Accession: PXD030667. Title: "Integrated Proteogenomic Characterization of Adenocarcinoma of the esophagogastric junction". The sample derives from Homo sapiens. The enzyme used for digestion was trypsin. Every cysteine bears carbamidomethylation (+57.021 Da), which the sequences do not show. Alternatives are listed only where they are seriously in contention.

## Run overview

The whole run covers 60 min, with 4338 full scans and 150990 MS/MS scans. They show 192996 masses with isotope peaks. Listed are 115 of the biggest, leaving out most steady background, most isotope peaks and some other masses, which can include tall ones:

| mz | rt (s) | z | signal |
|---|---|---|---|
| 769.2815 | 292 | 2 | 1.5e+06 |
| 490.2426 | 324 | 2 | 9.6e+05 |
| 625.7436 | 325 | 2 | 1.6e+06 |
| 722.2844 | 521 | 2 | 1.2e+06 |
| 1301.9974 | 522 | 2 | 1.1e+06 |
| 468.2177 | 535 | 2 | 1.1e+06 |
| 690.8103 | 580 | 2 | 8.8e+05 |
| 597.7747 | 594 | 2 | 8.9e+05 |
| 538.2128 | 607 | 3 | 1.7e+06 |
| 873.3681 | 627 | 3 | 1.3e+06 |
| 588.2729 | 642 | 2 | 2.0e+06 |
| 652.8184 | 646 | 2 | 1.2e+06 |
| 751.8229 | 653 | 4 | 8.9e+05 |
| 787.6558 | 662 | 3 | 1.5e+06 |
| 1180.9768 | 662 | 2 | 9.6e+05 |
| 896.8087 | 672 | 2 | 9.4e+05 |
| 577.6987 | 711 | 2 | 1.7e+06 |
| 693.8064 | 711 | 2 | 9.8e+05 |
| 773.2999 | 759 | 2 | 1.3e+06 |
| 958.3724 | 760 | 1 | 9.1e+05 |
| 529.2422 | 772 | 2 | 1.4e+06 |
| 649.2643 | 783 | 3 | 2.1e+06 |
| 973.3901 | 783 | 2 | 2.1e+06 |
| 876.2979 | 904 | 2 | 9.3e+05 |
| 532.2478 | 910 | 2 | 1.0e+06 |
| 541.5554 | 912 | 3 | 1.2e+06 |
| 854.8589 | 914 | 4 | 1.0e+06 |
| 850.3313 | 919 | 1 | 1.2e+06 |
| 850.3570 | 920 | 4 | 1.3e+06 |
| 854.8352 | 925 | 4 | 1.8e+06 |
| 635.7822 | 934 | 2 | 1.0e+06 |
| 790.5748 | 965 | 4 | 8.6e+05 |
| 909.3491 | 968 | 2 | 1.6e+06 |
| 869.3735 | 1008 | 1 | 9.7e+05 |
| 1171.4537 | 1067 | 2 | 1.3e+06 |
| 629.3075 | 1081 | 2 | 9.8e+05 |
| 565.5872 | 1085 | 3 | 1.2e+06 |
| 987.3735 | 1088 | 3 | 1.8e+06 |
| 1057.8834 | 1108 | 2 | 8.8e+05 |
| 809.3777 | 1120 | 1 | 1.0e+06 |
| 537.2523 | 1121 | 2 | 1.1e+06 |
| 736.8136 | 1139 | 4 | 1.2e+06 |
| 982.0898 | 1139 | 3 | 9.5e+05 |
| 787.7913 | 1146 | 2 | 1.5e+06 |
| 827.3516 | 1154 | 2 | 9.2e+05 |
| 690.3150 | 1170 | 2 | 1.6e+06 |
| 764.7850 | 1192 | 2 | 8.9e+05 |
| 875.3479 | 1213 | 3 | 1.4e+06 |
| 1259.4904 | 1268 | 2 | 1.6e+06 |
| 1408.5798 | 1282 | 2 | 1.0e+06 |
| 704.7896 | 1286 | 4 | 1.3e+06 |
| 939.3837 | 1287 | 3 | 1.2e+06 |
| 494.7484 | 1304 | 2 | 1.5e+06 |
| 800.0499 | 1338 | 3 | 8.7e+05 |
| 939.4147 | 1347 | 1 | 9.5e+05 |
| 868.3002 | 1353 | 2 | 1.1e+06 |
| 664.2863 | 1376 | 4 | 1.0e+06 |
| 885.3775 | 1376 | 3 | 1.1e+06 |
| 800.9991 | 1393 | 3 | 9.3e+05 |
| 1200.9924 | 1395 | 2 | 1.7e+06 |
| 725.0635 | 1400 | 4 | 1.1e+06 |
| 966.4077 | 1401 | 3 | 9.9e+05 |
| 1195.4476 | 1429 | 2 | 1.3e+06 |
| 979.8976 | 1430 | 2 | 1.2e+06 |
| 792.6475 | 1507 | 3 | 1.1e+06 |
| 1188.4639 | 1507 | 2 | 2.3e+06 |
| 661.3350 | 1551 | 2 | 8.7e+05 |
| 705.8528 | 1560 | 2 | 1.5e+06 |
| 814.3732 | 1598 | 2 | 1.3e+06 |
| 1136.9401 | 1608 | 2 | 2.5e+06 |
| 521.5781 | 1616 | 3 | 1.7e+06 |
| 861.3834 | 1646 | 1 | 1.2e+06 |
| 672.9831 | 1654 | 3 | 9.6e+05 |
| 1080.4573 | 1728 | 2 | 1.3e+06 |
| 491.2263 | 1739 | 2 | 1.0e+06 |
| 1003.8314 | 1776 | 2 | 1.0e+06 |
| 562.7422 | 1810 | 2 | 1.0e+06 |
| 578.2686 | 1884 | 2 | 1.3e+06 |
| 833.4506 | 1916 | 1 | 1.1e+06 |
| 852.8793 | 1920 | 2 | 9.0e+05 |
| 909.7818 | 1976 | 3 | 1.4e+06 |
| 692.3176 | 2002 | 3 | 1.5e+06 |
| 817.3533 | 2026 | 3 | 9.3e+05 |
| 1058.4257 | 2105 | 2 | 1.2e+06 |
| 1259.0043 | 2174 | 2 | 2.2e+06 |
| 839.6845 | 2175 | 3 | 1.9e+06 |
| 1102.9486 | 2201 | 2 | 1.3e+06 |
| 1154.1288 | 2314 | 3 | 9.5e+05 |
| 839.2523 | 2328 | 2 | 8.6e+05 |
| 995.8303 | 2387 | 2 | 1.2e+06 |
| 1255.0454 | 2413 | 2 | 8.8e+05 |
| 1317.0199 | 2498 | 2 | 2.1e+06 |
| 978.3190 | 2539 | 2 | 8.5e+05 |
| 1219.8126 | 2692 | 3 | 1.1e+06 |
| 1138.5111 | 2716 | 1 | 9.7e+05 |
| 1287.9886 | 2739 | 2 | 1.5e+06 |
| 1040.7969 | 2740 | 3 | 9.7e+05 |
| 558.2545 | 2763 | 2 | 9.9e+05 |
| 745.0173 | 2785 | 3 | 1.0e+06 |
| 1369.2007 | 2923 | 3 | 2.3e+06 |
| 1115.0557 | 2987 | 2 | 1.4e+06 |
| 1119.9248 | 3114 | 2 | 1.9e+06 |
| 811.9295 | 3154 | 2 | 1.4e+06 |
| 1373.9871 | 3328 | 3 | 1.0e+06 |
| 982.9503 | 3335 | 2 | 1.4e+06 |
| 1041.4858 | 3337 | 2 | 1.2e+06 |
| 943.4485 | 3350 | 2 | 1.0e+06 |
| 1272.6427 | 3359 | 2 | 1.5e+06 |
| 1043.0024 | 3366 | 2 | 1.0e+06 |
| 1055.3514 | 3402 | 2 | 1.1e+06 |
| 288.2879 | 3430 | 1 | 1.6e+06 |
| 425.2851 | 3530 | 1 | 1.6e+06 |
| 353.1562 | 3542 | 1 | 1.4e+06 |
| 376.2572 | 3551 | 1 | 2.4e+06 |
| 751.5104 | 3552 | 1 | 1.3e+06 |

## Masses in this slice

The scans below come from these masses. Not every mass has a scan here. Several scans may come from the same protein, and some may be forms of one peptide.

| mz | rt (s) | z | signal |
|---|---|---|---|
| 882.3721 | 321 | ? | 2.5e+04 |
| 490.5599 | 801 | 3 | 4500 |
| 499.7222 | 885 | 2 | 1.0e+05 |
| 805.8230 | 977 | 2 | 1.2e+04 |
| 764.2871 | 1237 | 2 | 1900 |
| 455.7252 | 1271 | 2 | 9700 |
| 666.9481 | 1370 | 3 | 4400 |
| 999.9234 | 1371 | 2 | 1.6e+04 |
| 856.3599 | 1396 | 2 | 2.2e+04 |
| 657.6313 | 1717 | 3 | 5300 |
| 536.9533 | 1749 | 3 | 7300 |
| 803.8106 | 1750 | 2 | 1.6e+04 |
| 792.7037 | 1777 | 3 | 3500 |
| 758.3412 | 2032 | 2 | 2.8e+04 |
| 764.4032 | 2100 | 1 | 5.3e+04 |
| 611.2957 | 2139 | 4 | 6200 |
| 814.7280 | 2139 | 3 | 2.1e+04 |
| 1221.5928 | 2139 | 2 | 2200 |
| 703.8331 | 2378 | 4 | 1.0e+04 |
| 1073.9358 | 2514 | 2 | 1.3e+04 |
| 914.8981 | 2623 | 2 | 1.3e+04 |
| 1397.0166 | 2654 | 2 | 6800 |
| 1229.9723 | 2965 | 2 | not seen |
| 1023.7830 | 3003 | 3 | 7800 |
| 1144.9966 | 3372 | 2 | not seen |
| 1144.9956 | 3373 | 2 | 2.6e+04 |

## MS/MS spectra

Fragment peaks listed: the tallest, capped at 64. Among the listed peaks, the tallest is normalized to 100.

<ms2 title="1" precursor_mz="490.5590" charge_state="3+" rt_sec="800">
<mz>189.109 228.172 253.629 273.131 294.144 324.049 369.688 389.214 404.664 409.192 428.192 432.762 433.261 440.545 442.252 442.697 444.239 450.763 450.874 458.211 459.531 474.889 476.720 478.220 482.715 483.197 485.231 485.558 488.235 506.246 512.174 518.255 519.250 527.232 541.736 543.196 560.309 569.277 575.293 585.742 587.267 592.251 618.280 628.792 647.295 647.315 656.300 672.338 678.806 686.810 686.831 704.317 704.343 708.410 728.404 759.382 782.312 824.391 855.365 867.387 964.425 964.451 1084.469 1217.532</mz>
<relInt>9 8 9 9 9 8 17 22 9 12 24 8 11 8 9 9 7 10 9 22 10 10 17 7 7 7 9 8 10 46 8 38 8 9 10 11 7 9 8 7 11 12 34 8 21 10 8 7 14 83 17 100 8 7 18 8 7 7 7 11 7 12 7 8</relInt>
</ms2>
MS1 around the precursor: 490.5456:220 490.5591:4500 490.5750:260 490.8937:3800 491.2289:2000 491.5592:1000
Peptide: IFQEENPQT(ph)RK [0.50] or S(ph)ENESEAARRIK [0.10]
The evidence is split between these peptides.
From: Isoform 2 of Choline transporter-like protein 5 (SLC44A5, Q8NCS7-4) (or a close relative), if the peptide is right
Ions assigned, assuming the first:
m/z 389.214: b3
m/z 518.255: b4
m/z 647.295: b5

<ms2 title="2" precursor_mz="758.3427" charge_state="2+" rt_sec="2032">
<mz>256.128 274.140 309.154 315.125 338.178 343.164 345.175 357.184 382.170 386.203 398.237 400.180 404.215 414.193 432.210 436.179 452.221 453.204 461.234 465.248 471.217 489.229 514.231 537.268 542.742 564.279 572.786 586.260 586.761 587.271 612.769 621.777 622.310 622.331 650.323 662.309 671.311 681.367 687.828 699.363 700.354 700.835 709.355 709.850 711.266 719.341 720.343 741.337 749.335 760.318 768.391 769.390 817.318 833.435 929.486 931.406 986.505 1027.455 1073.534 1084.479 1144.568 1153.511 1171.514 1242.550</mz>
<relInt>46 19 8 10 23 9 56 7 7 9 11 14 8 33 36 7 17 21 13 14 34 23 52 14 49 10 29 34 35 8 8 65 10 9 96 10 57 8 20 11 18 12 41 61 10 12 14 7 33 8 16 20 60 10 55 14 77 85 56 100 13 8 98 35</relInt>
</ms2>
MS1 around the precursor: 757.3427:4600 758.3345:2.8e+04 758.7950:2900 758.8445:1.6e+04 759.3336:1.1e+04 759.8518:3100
Peptide: SSVASGPIS(ph)PTNYR [0.99]
From: 3'-5' exoribonuclease HELZ2 (HELZ2, Q9BYK8)
Ions assigned:
m/z 256.128: b3-H2O
m/z 274.140: b3
m/z 338.178: y2
m/z 345.175: b4
m/z 404.215: a5
m/z 414.193: b5-H2O
m/z 432.210: b5
m/z 452.221: y3
m/z 461.234: a6
m/z 465.248: y8-H3PO4++
m/z 471.217: b6-H2O
m/z 489.229: b6
m/z 514.231: y8++
m/z 537.268: y10-H3PO4++
m/z 542.742: y9++
m/z 572.786: y11-H3PO4++
m/z 586.260: y10++
m/z 586.761: y10++ M+1
m/z 612.769: y11-H2O++
m/z 621.777: y11++
m/z 622.331: y12-H3PO4++
m/z 650.323: y5
m/z 662.309: y12-H2O++
m/z 671.311: y12++
m/z 699.363: b8
m/z 709.355: parent-H3PO4++
m/z 719.341: y6-H3PO4
m/z 749.335: parent-H2O++
m/z 768.391: b9-H3PO4
m/z 817.318: y6
m/z 929.486: y8-H3PO4
m/z 986.505: y9-H3PO4
m/z 1027.455: y8
m/z 1073.534: y10-H3PO4
m/z 1084.479: y9
m/z 1144.568: y11-H3PO4
m/z 1153.511: y10-H2O
m/z 1171.514: y10
m/z 1242.550: y11

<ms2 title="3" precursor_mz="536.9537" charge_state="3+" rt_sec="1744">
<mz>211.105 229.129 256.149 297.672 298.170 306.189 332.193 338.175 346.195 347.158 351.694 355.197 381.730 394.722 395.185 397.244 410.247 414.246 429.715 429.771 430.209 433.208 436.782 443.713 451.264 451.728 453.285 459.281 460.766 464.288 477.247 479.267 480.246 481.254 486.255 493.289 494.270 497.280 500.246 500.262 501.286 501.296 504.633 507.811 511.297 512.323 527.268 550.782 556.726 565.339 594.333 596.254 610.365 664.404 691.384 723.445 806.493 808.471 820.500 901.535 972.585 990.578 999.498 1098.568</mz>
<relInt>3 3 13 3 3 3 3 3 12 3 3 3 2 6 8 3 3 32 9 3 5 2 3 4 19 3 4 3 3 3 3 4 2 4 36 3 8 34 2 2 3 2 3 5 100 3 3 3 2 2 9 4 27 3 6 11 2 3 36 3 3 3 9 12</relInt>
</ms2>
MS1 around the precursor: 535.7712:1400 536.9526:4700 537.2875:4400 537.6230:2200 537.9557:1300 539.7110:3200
Peptide: RKET(ph)PPPLVPPAAR [0.99]
From: Methylosome protein WDR77 (WDR77, Q9BQA1)
Ions assigned:
m/z 229.129: y2-NH3
m/z 256.149: y5++
m/z 297.672: b5-H3PO4++
m/z 346.195: b6-H3PO4++
m/z 394.722: b7-H3PO4++
m/z 395.185: b6++
m/z 414.246: b3
m/z 443.713: b7++
m/z 451.264: b8-H3PO4++
m/z 459.281: y9++
m/z 494.270: y5-NH3
m/z 497.280: b4-H3PO4
m/z 507.811: y10++
m/z 511.297: y5
m/z 594.333: b5-H3PO4
m/z 610.365: y6
m/z 691.384: b6-H3PO4
m/z 723.445: y7
m/z 820.500: y8
m/z 901.535: b8-H3PO4
m/z 999.498: b8
m/z 1098.568: b9

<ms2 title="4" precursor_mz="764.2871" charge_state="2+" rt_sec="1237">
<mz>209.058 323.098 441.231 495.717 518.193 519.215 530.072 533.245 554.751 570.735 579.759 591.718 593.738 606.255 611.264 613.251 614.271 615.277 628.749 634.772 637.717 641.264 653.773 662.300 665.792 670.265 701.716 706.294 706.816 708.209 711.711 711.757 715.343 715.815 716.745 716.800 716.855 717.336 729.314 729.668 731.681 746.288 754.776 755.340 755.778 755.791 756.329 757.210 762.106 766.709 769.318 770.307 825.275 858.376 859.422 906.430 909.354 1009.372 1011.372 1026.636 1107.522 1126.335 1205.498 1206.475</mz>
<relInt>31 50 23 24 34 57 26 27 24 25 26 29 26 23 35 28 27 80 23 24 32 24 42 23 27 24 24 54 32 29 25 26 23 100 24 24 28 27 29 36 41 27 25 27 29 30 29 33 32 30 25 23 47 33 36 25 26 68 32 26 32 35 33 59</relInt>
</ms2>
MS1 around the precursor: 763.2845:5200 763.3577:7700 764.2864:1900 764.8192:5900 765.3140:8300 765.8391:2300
Peptide: DSS(ph)PSRDPSPVCGS [0.55] or DS(ph)SPSRDPSPVCGS [0.05]
The site of the modification is ambiguous.
From: Microtubule-associated serine/threonine-protein kinase 3 (MAST3, O60307), if the peptide is right
Ions assigned, assuming the first:
m/z 323.098: y3
m/z 519.215: y5
m/z 579.759: y11++
m/z 606.255: y6
m/z 614.271: y12-H3PO4++
m/z 755.778: parent-NH3++
m/z 825.275: b7
m/z 1009.372: b9
m/z 1107.522: b11-H3PO4
m/z 1205.498: b11

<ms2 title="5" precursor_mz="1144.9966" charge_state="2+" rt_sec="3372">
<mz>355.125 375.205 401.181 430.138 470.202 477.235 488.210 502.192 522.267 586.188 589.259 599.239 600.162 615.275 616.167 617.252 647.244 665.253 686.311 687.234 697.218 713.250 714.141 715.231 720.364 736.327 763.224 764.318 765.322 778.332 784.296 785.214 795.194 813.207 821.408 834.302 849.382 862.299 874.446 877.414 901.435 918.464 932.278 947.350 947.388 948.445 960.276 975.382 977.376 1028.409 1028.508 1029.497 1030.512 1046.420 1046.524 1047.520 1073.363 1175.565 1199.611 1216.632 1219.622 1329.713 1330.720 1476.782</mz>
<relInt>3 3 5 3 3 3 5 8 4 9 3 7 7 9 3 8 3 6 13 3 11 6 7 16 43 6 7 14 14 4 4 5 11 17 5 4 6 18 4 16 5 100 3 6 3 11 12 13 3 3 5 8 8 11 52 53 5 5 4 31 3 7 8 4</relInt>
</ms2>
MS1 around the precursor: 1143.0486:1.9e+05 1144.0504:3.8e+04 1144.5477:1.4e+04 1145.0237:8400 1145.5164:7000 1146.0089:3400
Peptide: VYS(ph)S(ph)SEFLAVQPTPTFAER [0.45] or VY(ph)SS(ph)SEFLAVQPTPTFAER [0.20] or VYS(ph)SS(ph)EFLAVQPTPTFAER [0.15] or VY(ph)SSS(ph)EFLAVQPTPTFAER [0.10]
The site of the modification is ambiguous.
From: Microtubule-associated serine/threonine-protein kinase 3 (MAST3, O60307)
Ions assigned, assuming the first:
m/z 430.138: b3
m/z 477.235: internal SEFL
m/z 522.267: y4
m/z 586.188: b5-H3PO4
m/z 715.231: b6-H3PO4
m/z 720.364: y6
m/z 785.214: a6
m/z 795.194: b6-H2O
m/z 813.207: b6
m/z 821.408: y7
m/z 862.299: b7-H3PO4
m/z 901.435: y8-NH3
m/z 918.464: y8
m/z 932.278: a7
m/z 960.276: b7
m/z 975.382: b8-H3PO4
m/z 1028.508: y9-H2O
m/z 1029.497: y9-NH3
m/z 1046.420: b9-H3PO4
m/z 1046.524: y9
m/z 1047.520: y9 M+1
m/z 1073.363: b8
m/z 1199.611: y11-NH3
m/z 1216.632: y11
m/z 1329.713: y12
m/z 1330.720: y12 M+1
m/z 1476.782: y13

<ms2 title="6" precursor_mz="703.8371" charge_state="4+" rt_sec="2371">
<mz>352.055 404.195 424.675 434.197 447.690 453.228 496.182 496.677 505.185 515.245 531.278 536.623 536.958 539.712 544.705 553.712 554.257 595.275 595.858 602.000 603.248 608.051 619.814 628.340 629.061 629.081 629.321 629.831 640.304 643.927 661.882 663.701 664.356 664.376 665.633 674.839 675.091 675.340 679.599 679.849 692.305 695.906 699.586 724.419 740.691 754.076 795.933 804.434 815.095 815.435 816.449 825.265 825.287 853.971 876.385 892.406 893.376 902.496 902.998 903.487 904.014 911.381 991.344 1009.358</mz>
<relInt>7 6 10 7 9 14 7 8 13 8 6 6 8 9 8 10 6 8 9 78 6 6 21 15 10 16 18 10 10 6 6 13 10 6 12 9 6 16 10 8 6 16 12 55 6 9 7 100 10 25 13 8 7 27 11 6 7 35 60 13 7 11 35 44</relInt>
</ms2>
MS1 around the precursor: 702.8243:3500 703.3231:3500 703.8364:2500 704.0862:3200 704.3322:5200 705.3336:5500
Peptide: DSS(ph)PSRDPSPVCGSLRPPIVIHSSGK [0.55] or DS(ph)SPSRDPSPVCGSLRPPIVIHSSGK [0.20] or DSSPS(ph)RDPSPVCGSLRPPIVIHSSGK [0.15]
The site of the modification is ambiguous.
From: Microtubule-associated serine/threonine-protein kinase 3 (MAST3, O60307)
Ions assigned, assuming the first:
m/z 352.055: b3-H2O
m/z 496.182: b9-H2O++
m/z 496.677: b9-NH3++
m/z 505.185: b9++
m/z 536.623: y15+++
m/z 536.958: y15+++ M+1
m/z 544.705: b10-H2O++
m/z 553.712: b10++
m/z 554.257: b11-H3PO4++
m/z 595.858: y11++
m/z 602.000: y17+++
m/z 603.248: b11++
m/z 628.340: y6
m/z 640.304: internal PSRDPS
m/z 695.906: y13++
m/z 699.586: parent-NH3++++
m/z 724.419: y14++
m/z 795.933: y15-NH3++
m/z 804.434: y15++
m/z 815.095: y23+++
m/z 815.435: y23+++ M+1
m/z 825.287: b7
m/z 853.971: y16++
m/z 902.496: y17++
m/z 902.998: y17++ M+1
m/z 911.381: b9-H3PO4
m/z 991.344: b9-H2O
m/z 1009.358: b9

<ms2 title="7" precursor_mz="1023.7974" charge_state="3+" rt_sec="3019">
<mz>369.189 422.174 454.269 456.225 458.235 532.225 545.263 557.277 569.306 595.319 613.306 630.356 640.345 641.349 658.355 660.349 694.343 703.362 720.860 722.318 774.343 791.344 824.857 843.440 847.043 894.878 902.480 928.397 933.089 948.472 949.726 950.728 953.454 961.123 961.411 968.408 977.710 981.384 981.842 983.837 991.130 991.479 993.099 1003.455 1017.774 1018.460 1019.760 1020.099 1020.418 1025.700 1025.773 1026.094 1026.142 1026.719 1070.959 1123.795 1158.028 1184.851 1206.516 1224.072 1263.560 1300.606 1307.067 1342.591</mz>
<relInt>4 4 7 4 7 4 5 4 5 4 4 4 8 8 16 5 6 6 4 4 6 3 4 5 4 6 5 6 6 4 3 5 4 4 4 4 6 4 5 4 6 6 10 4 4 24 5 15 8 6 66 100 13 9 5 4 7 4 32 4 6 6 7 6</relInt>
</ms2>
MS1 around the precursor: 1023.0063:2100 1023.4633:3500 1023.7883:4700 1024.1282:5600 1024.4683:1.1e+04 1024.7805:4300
Peptide: WSLASLPSSGYGTNTPSSTLSSSSSS(ph)RER [0.15] or WSLASLPSSGYGTNTPSSTLSSSSS(ph)SRER [0.15] or WSLASLPSSGYGTNTPSSTLSSSS(ph)SSRER [0.15] or WSLASLPSSGYGTNTPSSTLSSS(ph)SSSRER [0.10]
The site of the modification is ambiguous.
From: Microtubule-associated serine/threonine-protein kinase 3 (MAST3, O60307), if the peptide is right
Ions assigned, assuming the first:
m/z 369.189: b3-H2O
m/z 458.235: b4
m/z 545.263: b5
m/z 630.356: a6
m/z 640.345: b6-H2O
m/z 658.355: b6
m/z 703.362: y6-H3PO4
m/z 774.343: y14++
m/z 824.857: y15++
m/z 991.130: parent-H3PO4+++
m/z 1070.959: y20++
m/z 1206.516: y23++

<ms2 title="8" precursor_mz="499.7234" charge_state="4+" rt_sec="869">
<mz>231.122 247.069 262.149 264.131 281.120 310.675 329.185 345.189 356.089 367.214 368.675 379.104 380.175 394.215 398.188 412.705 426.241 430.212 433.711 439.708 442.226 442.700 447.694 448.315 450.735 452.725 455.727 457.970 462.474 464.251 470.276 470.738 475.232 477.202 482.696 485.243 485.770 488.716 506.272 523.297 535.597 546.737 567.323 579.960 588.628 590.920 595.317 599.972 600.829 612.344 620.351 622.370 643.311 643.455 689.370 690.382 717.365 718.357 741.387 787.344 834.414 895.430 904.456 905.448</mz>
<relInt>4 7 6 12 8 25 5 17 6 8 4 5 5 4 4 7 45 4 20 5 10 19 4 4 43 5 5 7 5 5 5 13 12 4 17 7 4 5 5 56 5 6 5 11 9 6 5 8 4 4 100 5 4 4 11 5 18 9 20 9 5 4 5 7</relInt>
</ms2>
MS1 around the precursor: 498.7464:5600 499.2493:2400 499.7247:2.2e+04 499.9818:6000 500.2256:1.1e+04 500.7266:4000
Peptide: TS(ph)SKHKEDVYENLHTK [0.40] or TSS(ph)KHKEDVYENLHTK [0.30] or T(ph)SSKHKEDVYENLHTK [0.20]
The site of the modification is ambiguous.
From: Tyrosine-protein phosphatase non-receptor type 6 (PTPN6, P29350)
Ions assigned, assuming the first:
m/z 356.089: b3
m/z 367.214: y3-H2O
m/z 452.725: y7++
m/z 475.232: parent-H3PO4++++
m/z 546.737: b9++
m/z 595.317: y5-NH3
m/z 612.344: y5
m/z 741.387: y6
m/z 895.430: b8-H3PO4
m/z 904.456: y7

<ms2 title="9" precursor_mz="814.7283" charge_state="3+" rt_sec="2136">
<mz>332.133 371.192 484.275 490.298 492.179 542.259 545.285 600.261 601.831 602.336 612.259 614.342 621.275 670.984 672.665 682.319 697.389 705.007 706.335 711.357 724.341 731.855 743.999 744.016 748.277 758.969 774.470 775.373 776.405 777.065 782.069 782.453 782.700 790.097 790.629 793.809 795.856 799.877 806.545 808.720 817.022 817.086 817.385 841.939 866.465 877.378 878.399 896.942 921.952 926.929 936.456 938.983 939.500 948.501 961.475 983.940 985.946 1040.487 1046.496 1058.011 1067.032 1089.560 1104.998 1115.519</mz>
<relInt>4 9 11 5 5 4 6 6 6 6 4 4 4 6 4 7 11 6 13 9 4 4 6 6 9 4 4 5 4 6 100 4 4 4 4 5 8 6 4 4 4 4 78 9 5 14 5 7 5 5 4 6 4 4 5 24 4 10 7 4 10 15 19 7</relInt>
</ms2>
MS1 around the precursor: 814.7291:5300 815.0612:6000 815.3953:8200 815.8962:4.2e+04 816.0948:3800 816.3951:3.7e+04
Peptide: VLDAS(ph)GHHETLIGEEQRPVFK [0.90]
From: KICSTOR complex protein ITFG2 (ITFG2, Q969R8)
Ions assigned:
m/z 490.298: y4
m/z 545.285: y9++
m/z 601.831: y10++
m/z 602.336: y10++ M+1
m/z 744.016: y19+++
m/z 774.470: y6
m/z 782.069: parent-H3PO4+++
m/z 808.720: parent-H2O+++
m/z 841.939: y14++
m/z 938.983: y16++
m/z 1058.011: y18++
m/z 1089.560: y9
m/z 1115.519: y19++

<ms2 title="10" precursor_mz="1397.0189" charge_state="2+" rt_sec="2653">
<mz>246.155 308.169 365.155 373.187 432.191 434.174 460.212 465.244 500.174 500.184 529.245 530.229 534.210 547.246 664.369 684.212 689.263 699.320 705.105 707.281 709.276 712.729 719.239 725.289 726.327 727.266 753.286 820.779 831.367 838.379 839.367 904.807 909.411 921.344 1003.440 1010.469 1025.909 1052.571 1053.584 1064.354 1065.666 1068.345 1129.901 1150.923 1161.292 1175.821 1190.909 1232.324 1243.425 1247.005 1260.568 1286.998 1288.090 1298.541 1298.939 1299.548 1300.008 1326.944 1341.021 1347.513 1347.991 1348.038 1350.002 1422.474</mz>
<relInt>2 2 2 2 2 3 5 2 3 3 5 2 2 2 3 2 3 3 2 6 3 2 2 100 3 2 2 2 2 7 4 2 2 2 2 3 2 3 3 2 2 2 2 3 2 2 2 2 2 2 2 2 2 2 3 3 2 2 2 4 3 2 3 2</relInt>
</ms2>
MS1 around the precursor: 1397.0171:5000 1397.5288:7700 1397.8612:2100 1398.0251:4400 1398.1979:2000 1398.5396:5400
Peptide: HLGS(ph)EDDETNDEESSTEIPQFSSC [0.80] or HLGSEDDET(ph)NDEESSTEIPQFSSC [0.05]
The site of the modification is ambiguous.
From: Microtubule-associated serine/threonine-protein kinase 3 (MAST3, O60307)
Ions assigned, assuming the first:
m/z 308.169: b3
m/z 373.187: internal PQF
m/z 500.184: y4
m/z 547.246: internal PQFSS
m/z 707.281: y6-H2O
m/z 719.239: b6
m/z 725.289: y6
m/z 727.266: b13-H3PO4++
m/z 838.379: y7
m/z 904.807: b16-H2O++
m/z 1064.354: b9
m/z 1348.038: parent-H3PO4++
m/z 1422.474: b12

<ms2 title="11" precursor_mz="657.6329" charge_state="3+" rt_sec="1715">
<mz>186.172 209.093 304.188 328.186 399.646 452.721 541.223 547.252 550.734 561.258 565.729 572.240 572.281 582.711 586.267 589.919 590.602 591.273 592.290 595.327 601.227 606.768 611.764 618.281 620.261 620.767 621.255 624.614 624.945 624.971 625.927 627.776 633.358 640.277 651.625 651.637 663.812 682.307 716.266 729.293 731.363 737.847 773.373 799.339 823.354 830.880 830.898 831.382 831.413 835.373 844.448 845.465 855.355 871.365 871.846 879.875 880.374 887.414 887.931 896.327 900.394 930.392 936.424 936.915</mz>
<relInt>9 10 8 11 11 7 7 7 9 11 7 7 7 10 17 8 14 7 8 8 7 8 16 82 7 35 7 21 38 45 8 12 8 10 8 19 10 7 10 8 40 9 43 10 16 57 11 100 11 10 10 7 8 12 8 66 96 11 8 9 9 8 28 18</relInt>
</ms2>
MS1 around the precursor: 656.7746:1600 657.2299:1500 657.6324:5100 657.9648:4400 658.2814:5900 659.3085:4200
Peptide: VLDAS(ph)GHHETLIGEEQR [0.70] or VLDASGHHET(ph)LIGEEQR [0.25]
The site of the modification is ambiguous.
From: KICSTOR complex protein ITFG2 (ITFG2, Q969R8)
Ions assigned, assuming the first:
m/z 328.186: b3
m/z 561.258: y4
m/z 611.764: b11-H2O++
m/z 618.281: y5
m/z 620.767: b11++
m/z 624.614: y16+++
m/z 624.945: y16+++ M+1
m/z 624.971: parent-H3PO4+++
m/z 651.637: parent-H2O+++
m/z 731.363: y6
m/z 737.847: y13-H3PO4++
m/z 773.373: y14-H3PO4++
m/z 830.880: y15-H3PO4++
m/z 831.382: y15-H3PO4++ M+1
m/z 844.448: y7
m/z 871.365: y15-NH3++
m/z 879.875: y15++
m/z 880.374: y15++ M+1
m/z 887.414: y16-H3PO4++
m/z 936.424: y16++

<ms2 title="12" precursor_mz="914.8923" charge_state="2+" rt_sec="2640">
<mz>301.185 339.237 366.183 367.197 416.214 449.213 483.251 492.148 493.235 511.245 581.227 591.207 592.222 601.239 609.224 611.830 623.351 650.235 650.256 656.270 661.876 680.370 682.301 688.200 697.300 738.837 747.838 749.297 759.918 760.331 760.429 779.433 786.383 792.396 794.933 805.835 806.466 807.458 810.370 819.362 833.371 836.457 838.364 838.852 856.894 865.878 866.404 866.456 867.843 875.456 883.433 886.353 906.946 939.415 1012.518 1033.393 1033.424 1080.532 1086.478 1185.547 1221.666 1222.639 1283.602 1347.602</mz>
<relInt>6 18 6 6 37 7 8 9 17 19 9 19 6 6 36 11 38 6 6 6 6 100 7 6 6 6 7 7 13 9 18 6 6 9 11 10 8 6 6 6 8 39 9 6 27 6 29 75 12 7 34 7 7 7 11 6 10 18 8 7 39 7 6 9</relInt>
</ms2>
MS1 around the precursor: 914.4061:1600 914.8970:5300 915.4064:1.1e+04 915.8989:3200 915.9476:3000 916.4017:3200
Peptide: FAFS(ph)SEDEGVGPGPAGPK [0.65] or FAFSS(ph)EDEGVGPGPAGPK [0.35]
The site of the modification is ambiguous.
From: Microtubule-associated serine/threonine-protein kinase 3 (MAST3, O60307)
Ions assigned, assuming the first:
m/z 301.185: y3
m/z 366.183: b3
m/z 483.251: y11++
m/z 623.351: y7
m/z 680.370: y8
m/z 779.433: y9
m/z 805.835: y16++
m/z 836.457: y10
m/z 1080.532: y12

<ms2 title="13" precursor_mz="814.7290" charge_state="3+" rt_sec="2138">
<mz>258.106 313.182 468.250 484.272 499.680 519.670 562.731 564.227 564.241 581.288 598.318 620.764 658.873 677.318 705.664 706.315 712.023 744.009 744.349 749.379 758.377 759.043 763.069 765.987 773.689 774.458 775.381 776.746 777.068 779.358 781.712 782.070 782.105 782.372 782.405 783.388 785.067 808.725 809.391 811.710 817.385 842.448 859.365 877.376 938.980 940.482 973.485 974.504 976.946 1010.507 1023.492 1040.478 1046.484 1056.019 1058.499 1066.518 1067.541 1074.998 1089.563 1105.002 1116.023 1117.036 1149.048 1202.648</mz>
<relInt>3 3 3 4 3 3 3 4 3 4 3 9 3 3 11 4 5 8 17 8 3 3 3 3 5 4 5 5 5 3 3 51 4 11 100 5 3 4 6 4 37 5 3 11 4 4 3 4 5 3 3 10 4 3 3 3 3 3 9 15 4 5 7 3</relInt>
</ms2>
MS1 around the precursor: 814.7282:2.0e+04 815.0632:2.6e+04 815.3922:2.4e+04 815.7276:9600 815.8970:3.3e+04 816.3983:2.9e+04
Same precursor as scan 9 and at about the same time. Recurring here: scan 9's y6, y9, y16++ and y19+++.
Peptide: VLDAS(ph)GHHETLIGEEQRPVFK [0.85]
From: KICSTOR complex protein ITFG2 (ITFG2, Q969R8)
Ions assigned:
m/z 468.250: b5-H3PO4
m/z 564.227: b10++
m/z 620.764: b11++
m/z 677.318: b12++
m/z 705.664: y18+++
m/z 744.009: y19+++
m/z 744.349: y19+++ M+1
m/z 774.458: y6
m/z 782.070: parent-H3PO4+++
m/z 782.405: parent-H3PO4+++ M+1
m/z 808.725: parent-H2O+++
m/z 938.980: y16++
m/z 973.485: y17-H3PO4++
m/z 976.946: b17++
m/z 1066.518: y19-H3PO4++
m/z 1074.998: b19++
m/z 1089.563: y9
m/z 1202.648: y10

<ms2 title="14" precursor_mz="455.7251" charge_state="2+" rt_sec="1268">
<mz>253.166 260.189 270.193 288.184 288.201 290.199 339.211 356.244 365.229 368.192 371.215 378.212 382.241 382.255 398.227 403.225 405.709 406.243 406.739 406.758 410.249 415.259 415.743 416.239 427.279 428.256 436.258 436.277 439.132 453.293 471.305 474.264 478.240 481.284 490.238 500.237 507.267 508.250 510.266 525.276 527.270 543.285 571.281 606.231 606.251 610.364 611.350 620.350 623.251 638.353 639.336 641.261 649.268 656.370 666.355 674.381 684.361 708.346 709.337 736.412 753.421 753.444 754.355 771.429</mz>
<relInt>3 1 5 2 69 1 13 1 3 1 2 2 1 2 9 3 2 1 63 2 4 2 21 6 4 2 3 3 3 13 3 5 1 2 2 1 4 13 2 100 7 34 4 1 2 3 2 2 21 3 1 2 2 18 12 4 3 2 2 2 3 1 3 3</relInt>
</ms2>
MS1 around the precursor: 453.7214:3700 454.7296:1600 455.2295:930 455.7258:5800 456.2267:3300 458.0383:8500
Peptide: RLS(ph)ADIR [0.95]
From: Microtubule-associated serine/threonine-protein kinase 3 (MAST3, O60307)
Ions assigned:
m/z 253.166: b2-NH3
m/z 270.193: b2
m/z 288.201: y2
m/z 339.211: b3-H3PO4
m/z 403.225: y3
m/z 406.739: parent-H3PO4++
m/z 410.249: b4-H3PO4
m/z 474.264: y4
m/z 525.276: b5-H3PO4
m/z 543.285: y5-H3PO4
m/z 623.251: b5
m/z 638.353: b6-H3PO4
m/z 641.261: y5
m/z 656.370: y6-H3PO4

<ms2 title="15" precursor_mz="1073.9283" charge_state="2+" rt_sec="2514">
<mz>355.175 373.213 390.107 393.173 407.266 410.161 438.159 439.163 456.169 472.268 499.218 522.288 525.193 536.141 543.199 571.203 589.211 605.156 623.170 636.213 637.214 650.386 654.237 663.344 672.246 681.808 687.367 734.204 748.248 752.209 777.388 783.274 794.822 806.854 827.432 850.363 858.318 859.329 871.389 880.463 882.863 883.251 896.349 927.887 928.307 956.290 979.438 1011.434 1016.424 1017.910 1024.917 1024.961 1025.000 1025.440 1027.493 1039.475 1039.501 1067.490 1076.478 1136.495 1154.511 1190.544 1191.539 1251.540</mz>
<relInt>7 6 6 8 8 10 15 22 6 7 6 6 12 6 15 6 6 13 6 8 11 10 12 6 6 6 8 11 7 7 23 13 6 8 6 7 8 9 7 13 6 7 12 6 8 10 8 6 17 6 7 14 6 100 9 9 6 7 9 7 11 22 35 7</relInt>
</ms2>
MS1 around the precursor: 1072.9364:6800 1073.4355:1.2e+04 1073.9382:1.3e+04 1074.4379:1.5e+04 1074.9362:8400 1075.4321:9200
Peptide: no confident match

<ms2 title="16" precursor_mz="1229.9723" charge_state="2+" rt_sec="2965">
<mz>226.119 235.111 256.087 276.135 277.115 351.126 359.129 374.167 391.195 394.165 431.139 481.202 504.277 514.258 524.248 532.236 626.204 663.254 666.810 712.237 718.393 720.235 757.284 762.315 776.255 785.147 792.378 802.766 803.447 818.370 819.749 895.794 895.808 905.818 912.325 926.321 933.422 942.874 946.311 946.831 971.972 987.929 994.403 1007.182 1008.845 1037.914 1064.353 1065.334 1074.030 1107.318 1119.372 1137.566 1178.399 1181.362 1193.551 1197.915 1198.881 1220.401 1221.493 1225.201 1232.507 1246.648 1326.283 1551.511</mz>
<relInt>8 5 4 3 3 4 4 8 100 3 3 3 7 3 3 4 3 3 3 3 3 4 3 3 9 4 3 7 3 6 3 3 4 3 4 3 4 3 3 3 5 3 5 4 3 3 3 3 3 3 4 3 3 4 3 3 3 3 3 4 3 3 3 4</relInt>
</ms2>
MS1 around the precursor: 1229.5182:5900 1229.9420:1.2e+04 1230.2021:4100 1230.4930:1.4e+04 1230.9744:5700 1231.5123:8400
Peptide: HLGSEDDET(ph)NDEESSTEIPQF [0.70] or HLGS(ph)EDDETNDEESSTEIPQF [0.15]
The site of the modification is ambiguous.
From: Microtubule-associated serine/threonine-protein kinase 3 (MAST3, O60307)
Ions assigned, assuming the first:
m/z 226.119: internal PQ
m/z 276.135: y2-H2O
m/z 277.115: y2-NH3
m/z 374.167: y3-NH3
m/z 391.195: y3
m/z 504.277: y4
m/z 524.248: b5
m/z 776.255: b13++
m/z 1064.353: b9
m/z 1178.399: b10
m/z 1551.511: b13

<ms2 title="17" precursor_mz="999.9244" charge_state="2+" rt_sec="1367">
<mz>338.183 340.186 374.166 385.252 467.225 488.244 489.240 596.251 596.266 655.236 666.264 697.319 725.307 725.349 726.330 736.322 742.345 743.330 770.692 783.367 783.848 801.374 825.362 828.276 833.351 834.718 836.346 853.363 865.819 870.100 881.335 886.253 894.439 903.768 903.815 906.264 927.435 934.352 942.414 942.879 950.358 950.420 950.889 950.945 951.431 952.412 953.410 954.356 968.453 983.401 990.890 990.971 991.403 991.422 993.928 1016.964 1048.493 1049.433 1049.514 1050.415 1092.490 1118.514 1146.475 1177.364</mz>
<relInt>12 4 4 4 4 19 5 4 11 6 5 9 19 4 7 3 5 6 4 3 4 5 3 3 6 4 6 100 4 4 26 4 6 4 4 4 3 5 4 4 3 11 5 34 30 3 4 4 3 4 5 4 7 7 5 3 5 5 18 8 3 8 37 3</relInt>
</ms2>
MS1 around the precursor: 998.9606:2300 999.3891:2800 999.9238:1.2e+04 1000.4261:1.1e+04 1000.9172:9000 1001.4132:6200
Peptide: SHLEEEQPPAPES(ph)PESR [0.98]
From: Microtubule-associated serine/threonine-protein kinase 3 (MAST3, O60307)
Ions assigned:
m/z 338.183: b3
m/z 374.166: y3-NH3
m/z 467.225: b4
m/z 488.244: y4
m/z 596.266: b5
m/z 655.236: y5
m/z 725.307: b6
m/z 783.367: y7-H3PO4
m/z 836.346: b7-NH3
m/z 853.363: b7
m/z 881.335: y7
m/z 934.352: y8-H2O
m/z 950.420: b8
m/z 950.945: parent-H3PO4++
m/z 991.422: parent-NH3++
m/z 1048.493: y10-H3PO4
m/z 1049.433: y9
m/z 1118.514: b10
m/z 1146.475: y10

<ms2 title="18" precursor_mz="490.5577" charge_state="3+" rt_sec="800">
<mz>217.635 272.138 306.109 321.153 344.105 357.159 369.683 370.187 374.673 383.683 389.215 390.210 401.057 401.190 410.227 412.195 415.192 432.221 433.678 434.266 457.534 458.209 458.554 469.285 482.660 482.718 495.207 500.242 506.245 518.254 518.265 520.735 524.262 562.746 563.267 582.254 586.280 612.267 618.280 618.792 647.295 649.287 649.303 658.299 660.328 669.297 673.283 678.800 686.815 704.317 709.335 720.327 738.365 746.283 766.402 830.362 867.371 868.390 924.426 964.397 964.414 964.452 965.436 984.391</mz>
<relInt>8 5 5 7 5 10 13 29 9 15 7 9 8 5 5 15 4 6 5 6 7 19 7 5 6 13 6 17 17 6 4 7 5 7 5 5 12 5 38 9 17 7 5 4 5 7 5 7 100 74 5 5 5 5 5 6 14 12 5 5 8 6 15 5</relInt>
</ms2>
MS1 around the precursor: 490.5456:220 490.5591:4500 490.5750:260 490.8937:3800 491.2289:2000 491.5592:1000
Peptide: IFQEENPQT(ph)RK [0.90]
From: Isoform 2 of Choline transporter-like protein 5 (SLC44A5, Q8NCS7-4) (or a close relative)
Ions assigned:
m/z 389.215: b3
m/z 412.195: y6++
m/z 500.242: b4-H2O
m/z 518.265: b4
m/z 647.295: b5
m/z 678.800: y10++
m/z 709.335: y5

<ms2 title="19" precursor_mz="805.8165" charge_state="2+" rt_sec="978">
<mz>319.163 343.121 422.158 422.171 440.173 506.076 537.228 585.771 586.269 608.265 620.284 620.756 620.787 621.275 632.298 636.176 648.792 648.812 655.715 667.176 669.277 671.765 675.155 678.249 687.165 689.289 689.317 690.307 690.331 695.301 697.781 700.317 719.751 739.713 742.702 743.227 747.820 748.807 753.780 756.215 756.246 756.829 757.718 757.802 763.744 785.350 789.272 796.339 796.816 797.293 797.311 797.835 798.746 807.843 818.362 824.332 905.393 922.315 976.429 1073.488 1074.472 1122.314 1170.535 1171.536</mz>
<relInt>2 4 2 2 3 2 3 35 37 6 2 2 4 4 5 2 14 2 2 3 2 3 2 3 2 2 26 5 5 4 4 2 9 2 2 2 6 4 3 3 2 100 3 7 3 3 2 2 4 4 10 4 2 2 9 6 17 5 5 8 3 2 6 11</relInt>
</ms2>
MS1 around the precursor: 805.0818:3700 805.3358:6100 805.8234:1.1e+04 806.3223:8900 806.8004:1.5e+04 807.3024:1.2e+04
Peptide: DTGS(ph)PPASEGPTDGSR [0.99]
From: KICSTOR complex protein ITFG2 (ITFG2, Q969R8)
Ions assigned:
m/z 343.121: b4-H3PO4
m/z 440.173: b5-H3PO4
m/z 537.228: b6-H3PO4
m/z 585.771: y12++
m/z 586.269: y12++ M+1
m/z 608.265: b7-H3PO4
m/z 620.284: y13-H3PO4++
m/z 632.298: y6
m/z 648.792: y14-H3PO4++
m/z 689.317: y7
m/z 695.301: b8-H3PO4
m/z 697.781: y14++
m/z 756.829: parent-H3PO4++
m/z 796.816: parent-H2O++
m/z 797.311: parent-NH3++
m/z 818.362: y8
m/z 824.332: b9-H3PO4
m/z 905.393: y9
m/z 922.315: b9
m/z 976.429: y10
m/z 1073.488: y11
m/z 1170.535: y12

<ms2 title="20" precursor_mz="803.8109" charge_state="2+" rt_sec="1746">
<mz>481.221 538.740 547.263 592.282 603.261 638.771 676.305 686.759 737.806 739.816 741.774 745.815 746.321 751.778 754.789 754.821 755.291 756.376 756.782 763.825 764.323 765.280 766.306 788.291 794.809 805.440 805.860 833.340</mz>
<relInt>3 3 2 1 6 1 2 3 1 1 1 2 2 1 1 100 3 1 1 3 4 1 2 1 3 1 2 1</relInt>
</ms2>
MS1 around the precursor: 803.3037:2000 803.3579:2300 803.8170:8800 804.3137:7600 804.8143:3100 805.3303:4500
Peptide: SFS(ph)EDREEGWER [0.85] or S(ph)FSEDREEGWER [0.10]
The site of the modification is ambiguous.
From: Microtubule-associated serine/threonine-protein kinase 3 (MAST3, O60307)
Ions assigned, assuming the first:
m/z 481.221: y7++
m/z 538.740: y8++
m/z 547.263: y4
m/z 603.261: y9++
m/z 676.305: y5
m/z 686.759: y10++
m/z 751.778: y11-NH3++
m/z 754.821: parent-H3PO4++
m/z 794.809: parent-H2O++
m/z 833.340: b7-H3PO4

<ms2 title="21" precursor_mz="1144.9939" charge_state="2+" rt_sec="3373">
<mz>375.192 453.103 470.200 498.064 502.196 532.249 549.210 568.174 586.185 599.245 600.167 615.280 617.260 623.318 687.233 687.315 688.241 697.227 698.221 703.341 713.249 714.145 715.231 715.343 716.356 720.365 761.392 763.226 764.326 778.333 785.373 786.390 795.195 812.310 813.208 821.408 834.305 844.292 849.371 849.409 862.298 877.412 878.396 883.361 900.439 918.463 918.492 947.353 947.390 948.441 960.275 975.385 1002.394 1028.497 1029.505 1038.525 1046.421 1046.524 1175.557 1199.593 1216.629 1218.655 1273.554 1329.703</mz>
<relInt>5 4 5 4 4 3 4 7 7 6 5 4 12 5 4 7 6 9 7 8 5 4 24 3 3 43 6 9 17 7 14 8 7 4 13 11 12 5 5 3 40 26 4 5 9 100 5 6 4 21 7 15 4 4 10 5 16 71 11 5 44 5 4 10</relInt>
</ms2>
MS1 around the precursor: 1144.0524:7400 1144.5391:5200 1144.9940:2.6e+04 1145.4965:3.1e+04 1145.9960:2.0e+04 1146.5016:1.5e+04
Peptide: VYS(ph)S(ph)SEFLAVQPTPTFAER [0.35] or VYS(ph)SS(ph)EFLAVQPTPTFAER [0.20] or VYSS(ph)S(ph)EFLAVQPTPTFAER [0.15] or VY(ph)SS(ph)SEFLAVQPTPTFAER [0.10]
The site of the modification is ambiguous.
From: Microtubule-associated serine/threonine-protein kinase 3 (MAST3, O60307)
Ions assigned, assuming the first:
m/z 498.064: internal YS(ph)S(ph)
m/z 586.185: b5-H3PO4
m/z 623.318: y5
m/z 703.341: y6-NH3
m/z 715.231: b6-H3PO4
m/z 720.365: y6
m/z 795.195: b6-H2O
m/z 813.208: b6
m/z 821.408: y7
m/z 862.298: b7-H3PO4
m/z 918.463: y8
m/z 960.275: b7
m/z 975.385: b8-H3PO4
m/z 1029.505: y9-NH3
m/z 1046.421: b9-H3PO4
m/z 1046.524: y9
m/z 1199.593: y11-NH3
m/z 1216.629: y11
m/z 1273.554: b11-H3PO4
m/z 1329.703: y12

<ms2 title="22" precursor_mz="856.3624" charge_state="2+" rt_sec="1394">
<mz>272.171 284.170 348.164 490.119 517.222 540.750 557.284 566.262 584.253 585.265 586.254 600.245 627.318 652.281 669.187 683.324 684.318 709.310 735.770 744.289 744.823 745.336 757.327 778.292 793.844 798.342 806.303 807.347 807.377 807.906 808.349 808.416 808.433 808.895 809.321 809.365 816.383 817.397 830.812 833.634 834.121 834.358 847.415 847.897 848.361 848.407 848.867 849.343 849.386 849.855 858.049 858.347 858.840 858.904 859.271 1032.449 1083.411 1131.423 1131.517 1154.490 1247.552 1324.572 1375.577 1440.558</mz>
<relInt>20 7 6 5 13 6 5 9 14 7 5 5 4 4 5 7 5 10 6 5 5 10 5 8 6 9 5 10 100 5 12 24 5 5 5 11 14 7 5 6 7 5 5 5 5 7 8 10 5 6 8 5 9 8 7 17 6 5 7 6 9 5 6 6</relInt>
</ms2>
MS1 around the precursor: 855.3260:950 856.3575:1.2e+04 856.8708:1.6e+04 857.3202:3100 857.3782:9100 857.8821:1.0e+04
Peptide: SSENVLDEEGGRS(ph)PR [0.90]
From: Microtubule-associated serine/threonine-protein kinase 3 (MAST3, O60307)
Ions assigned:
m/z 272.171: y2
m/z 517.222: b5
m/z 652.281: y5
m/z 709.310: y6
m/z 745.336: b7
m/z 807.377: parent-H3PO4++
m/z 1440.558: b13

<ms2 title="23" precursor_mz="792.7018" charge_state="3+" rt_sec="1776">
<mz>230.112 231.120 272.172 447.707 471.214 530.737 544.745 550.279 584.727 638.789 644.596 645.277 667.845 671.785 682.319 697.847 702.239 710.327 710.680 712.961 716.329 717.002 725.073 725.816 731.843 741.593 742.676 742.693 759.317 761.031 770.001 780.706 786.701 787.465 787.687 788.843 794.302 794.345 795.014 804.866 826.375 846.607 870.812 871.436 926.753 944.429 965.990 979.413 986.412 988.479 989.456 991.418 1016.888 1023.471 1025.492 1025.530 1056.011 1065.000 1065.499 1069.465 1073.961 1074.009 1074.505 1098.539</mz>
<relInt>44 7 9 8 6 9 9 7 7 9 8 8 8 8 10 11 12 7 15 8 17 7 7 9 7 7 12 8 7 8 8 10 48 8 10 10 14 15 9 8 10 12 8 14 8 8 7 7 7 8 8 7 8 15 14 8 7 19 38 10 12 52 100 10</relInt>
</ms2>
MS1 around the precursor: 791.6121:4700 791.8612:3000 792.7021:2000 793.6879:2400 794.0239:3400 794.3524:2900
Peptide: no peptide assigned

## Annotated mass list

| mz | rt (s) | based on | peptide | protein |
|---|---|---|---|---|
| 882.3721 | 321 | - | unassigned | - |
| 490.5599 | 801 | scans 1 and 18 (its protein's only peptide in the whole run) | IFQEENPQT(ph)RK | SLC44A5 (or a close relative) (rests on one peptide) |
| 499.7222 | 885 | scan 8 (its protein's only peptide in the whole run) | TS(ph)SKHKEDVYENLHTK (site uncertain) | PTPN6 (rests on one peptide) |
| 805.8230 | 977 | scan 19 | DTGS(ph)PPASEGPTDGSR | ITFG2 |
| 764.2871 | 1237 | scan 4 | DSS(ph)PSRDPSPVCGS (uncertain) | MAST3, if the peptide is right |
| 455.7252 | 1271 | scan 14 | RLS(ph)ADIR | MAST3 |
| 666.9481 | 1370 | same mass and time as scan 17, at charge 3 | SHLEEEQPPAPES(ph)PESR | MAST3 |
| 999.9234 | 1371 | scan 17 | SHLEEEQPPAPES(ph)PESR | MAST3 |
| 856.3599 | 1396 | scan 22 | SSENVLDEEGGRS(ph)PR | MAST3 |
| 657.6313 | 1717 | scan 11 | VLDAS(ph)GHHETLIGEEQR (site uncertain) | ITFG2 |
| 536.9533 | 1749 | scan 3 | RKET(ph)PPPLVPPAAR | WDR77 |
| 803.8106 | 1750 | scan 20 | SFS(ph)EDREEGWER (site uncertain) | MAST3 |
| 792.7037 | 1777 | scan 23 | unassigned | - |
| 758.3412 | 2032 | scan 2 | SSVASGPIS(ph)PTNYR | HELZ2 |
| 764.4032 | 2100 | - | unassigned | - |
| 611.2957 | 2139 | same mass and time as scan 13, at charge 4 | VLDAS(ph)GHHETLIGEEQRPVFK | ITFG2 |
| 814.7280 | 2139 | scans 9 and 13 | VLDAS(ph)GHHETLIGEEQRPVFK | ITFG2 |
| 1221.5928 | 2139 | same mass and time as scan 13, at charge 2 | VLDAS(ph)GHHETLIGEEQRPVFK | ITFG2 |
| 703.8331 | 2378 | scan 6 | DSS(ph)PSRDPSPVCGSLRPPIVIHSSGK (site uncertain) | MAST3 |
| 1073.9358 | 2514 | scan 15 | unassigned | - |
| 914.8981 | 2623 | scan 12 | FAFS(ph)SEDEGVGPGPAGPK (site uncertain) | MAST3 |
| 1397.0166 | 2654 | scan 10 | HLGS(ph)EDDETNDEESSTEIPQFSSC (site uncertain) | MAST3 |
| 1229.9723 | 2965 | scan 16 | HLGSEDDET(ph)NDEESSTEIPQF (site uncertain) | MAST3 |
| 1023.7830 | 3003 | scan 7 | WSLASLPSSGYGTNTPSSTLSSSSSS(ph)RER (only a guess) | MAST3, if the peptide is right |
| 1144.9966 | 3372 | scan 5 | VYS(ph)S(ph)SEFLAVQPTPTFAER (site uncertain) | MAST3 |
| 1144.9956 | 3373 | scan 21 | VYS(ph)S(ph)SEFLAVQPTPTFAER (site uncertain) | MAST3 |

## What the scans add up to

- Scans 5, 6, 10, 12, 14, 16, 17, 20, 21 and 22: 9 peptides of Microtubule-associated serine/threonine-protein kinase 3 (MAST3, O60307). These scans cover residues 134-148, 336-352, 677-700, 707-737, 745-751, 789-806 and 933-958 of its 1309 residues. Scans 4 and 7 may belong here too.
- Scans 9, 11, 13 and 19: 3 peptides of KICSTOR complex protein ITFG2 (ITFG2, Q969R8). These scans cover residues 100-120 and 217-232 of its 447 residues.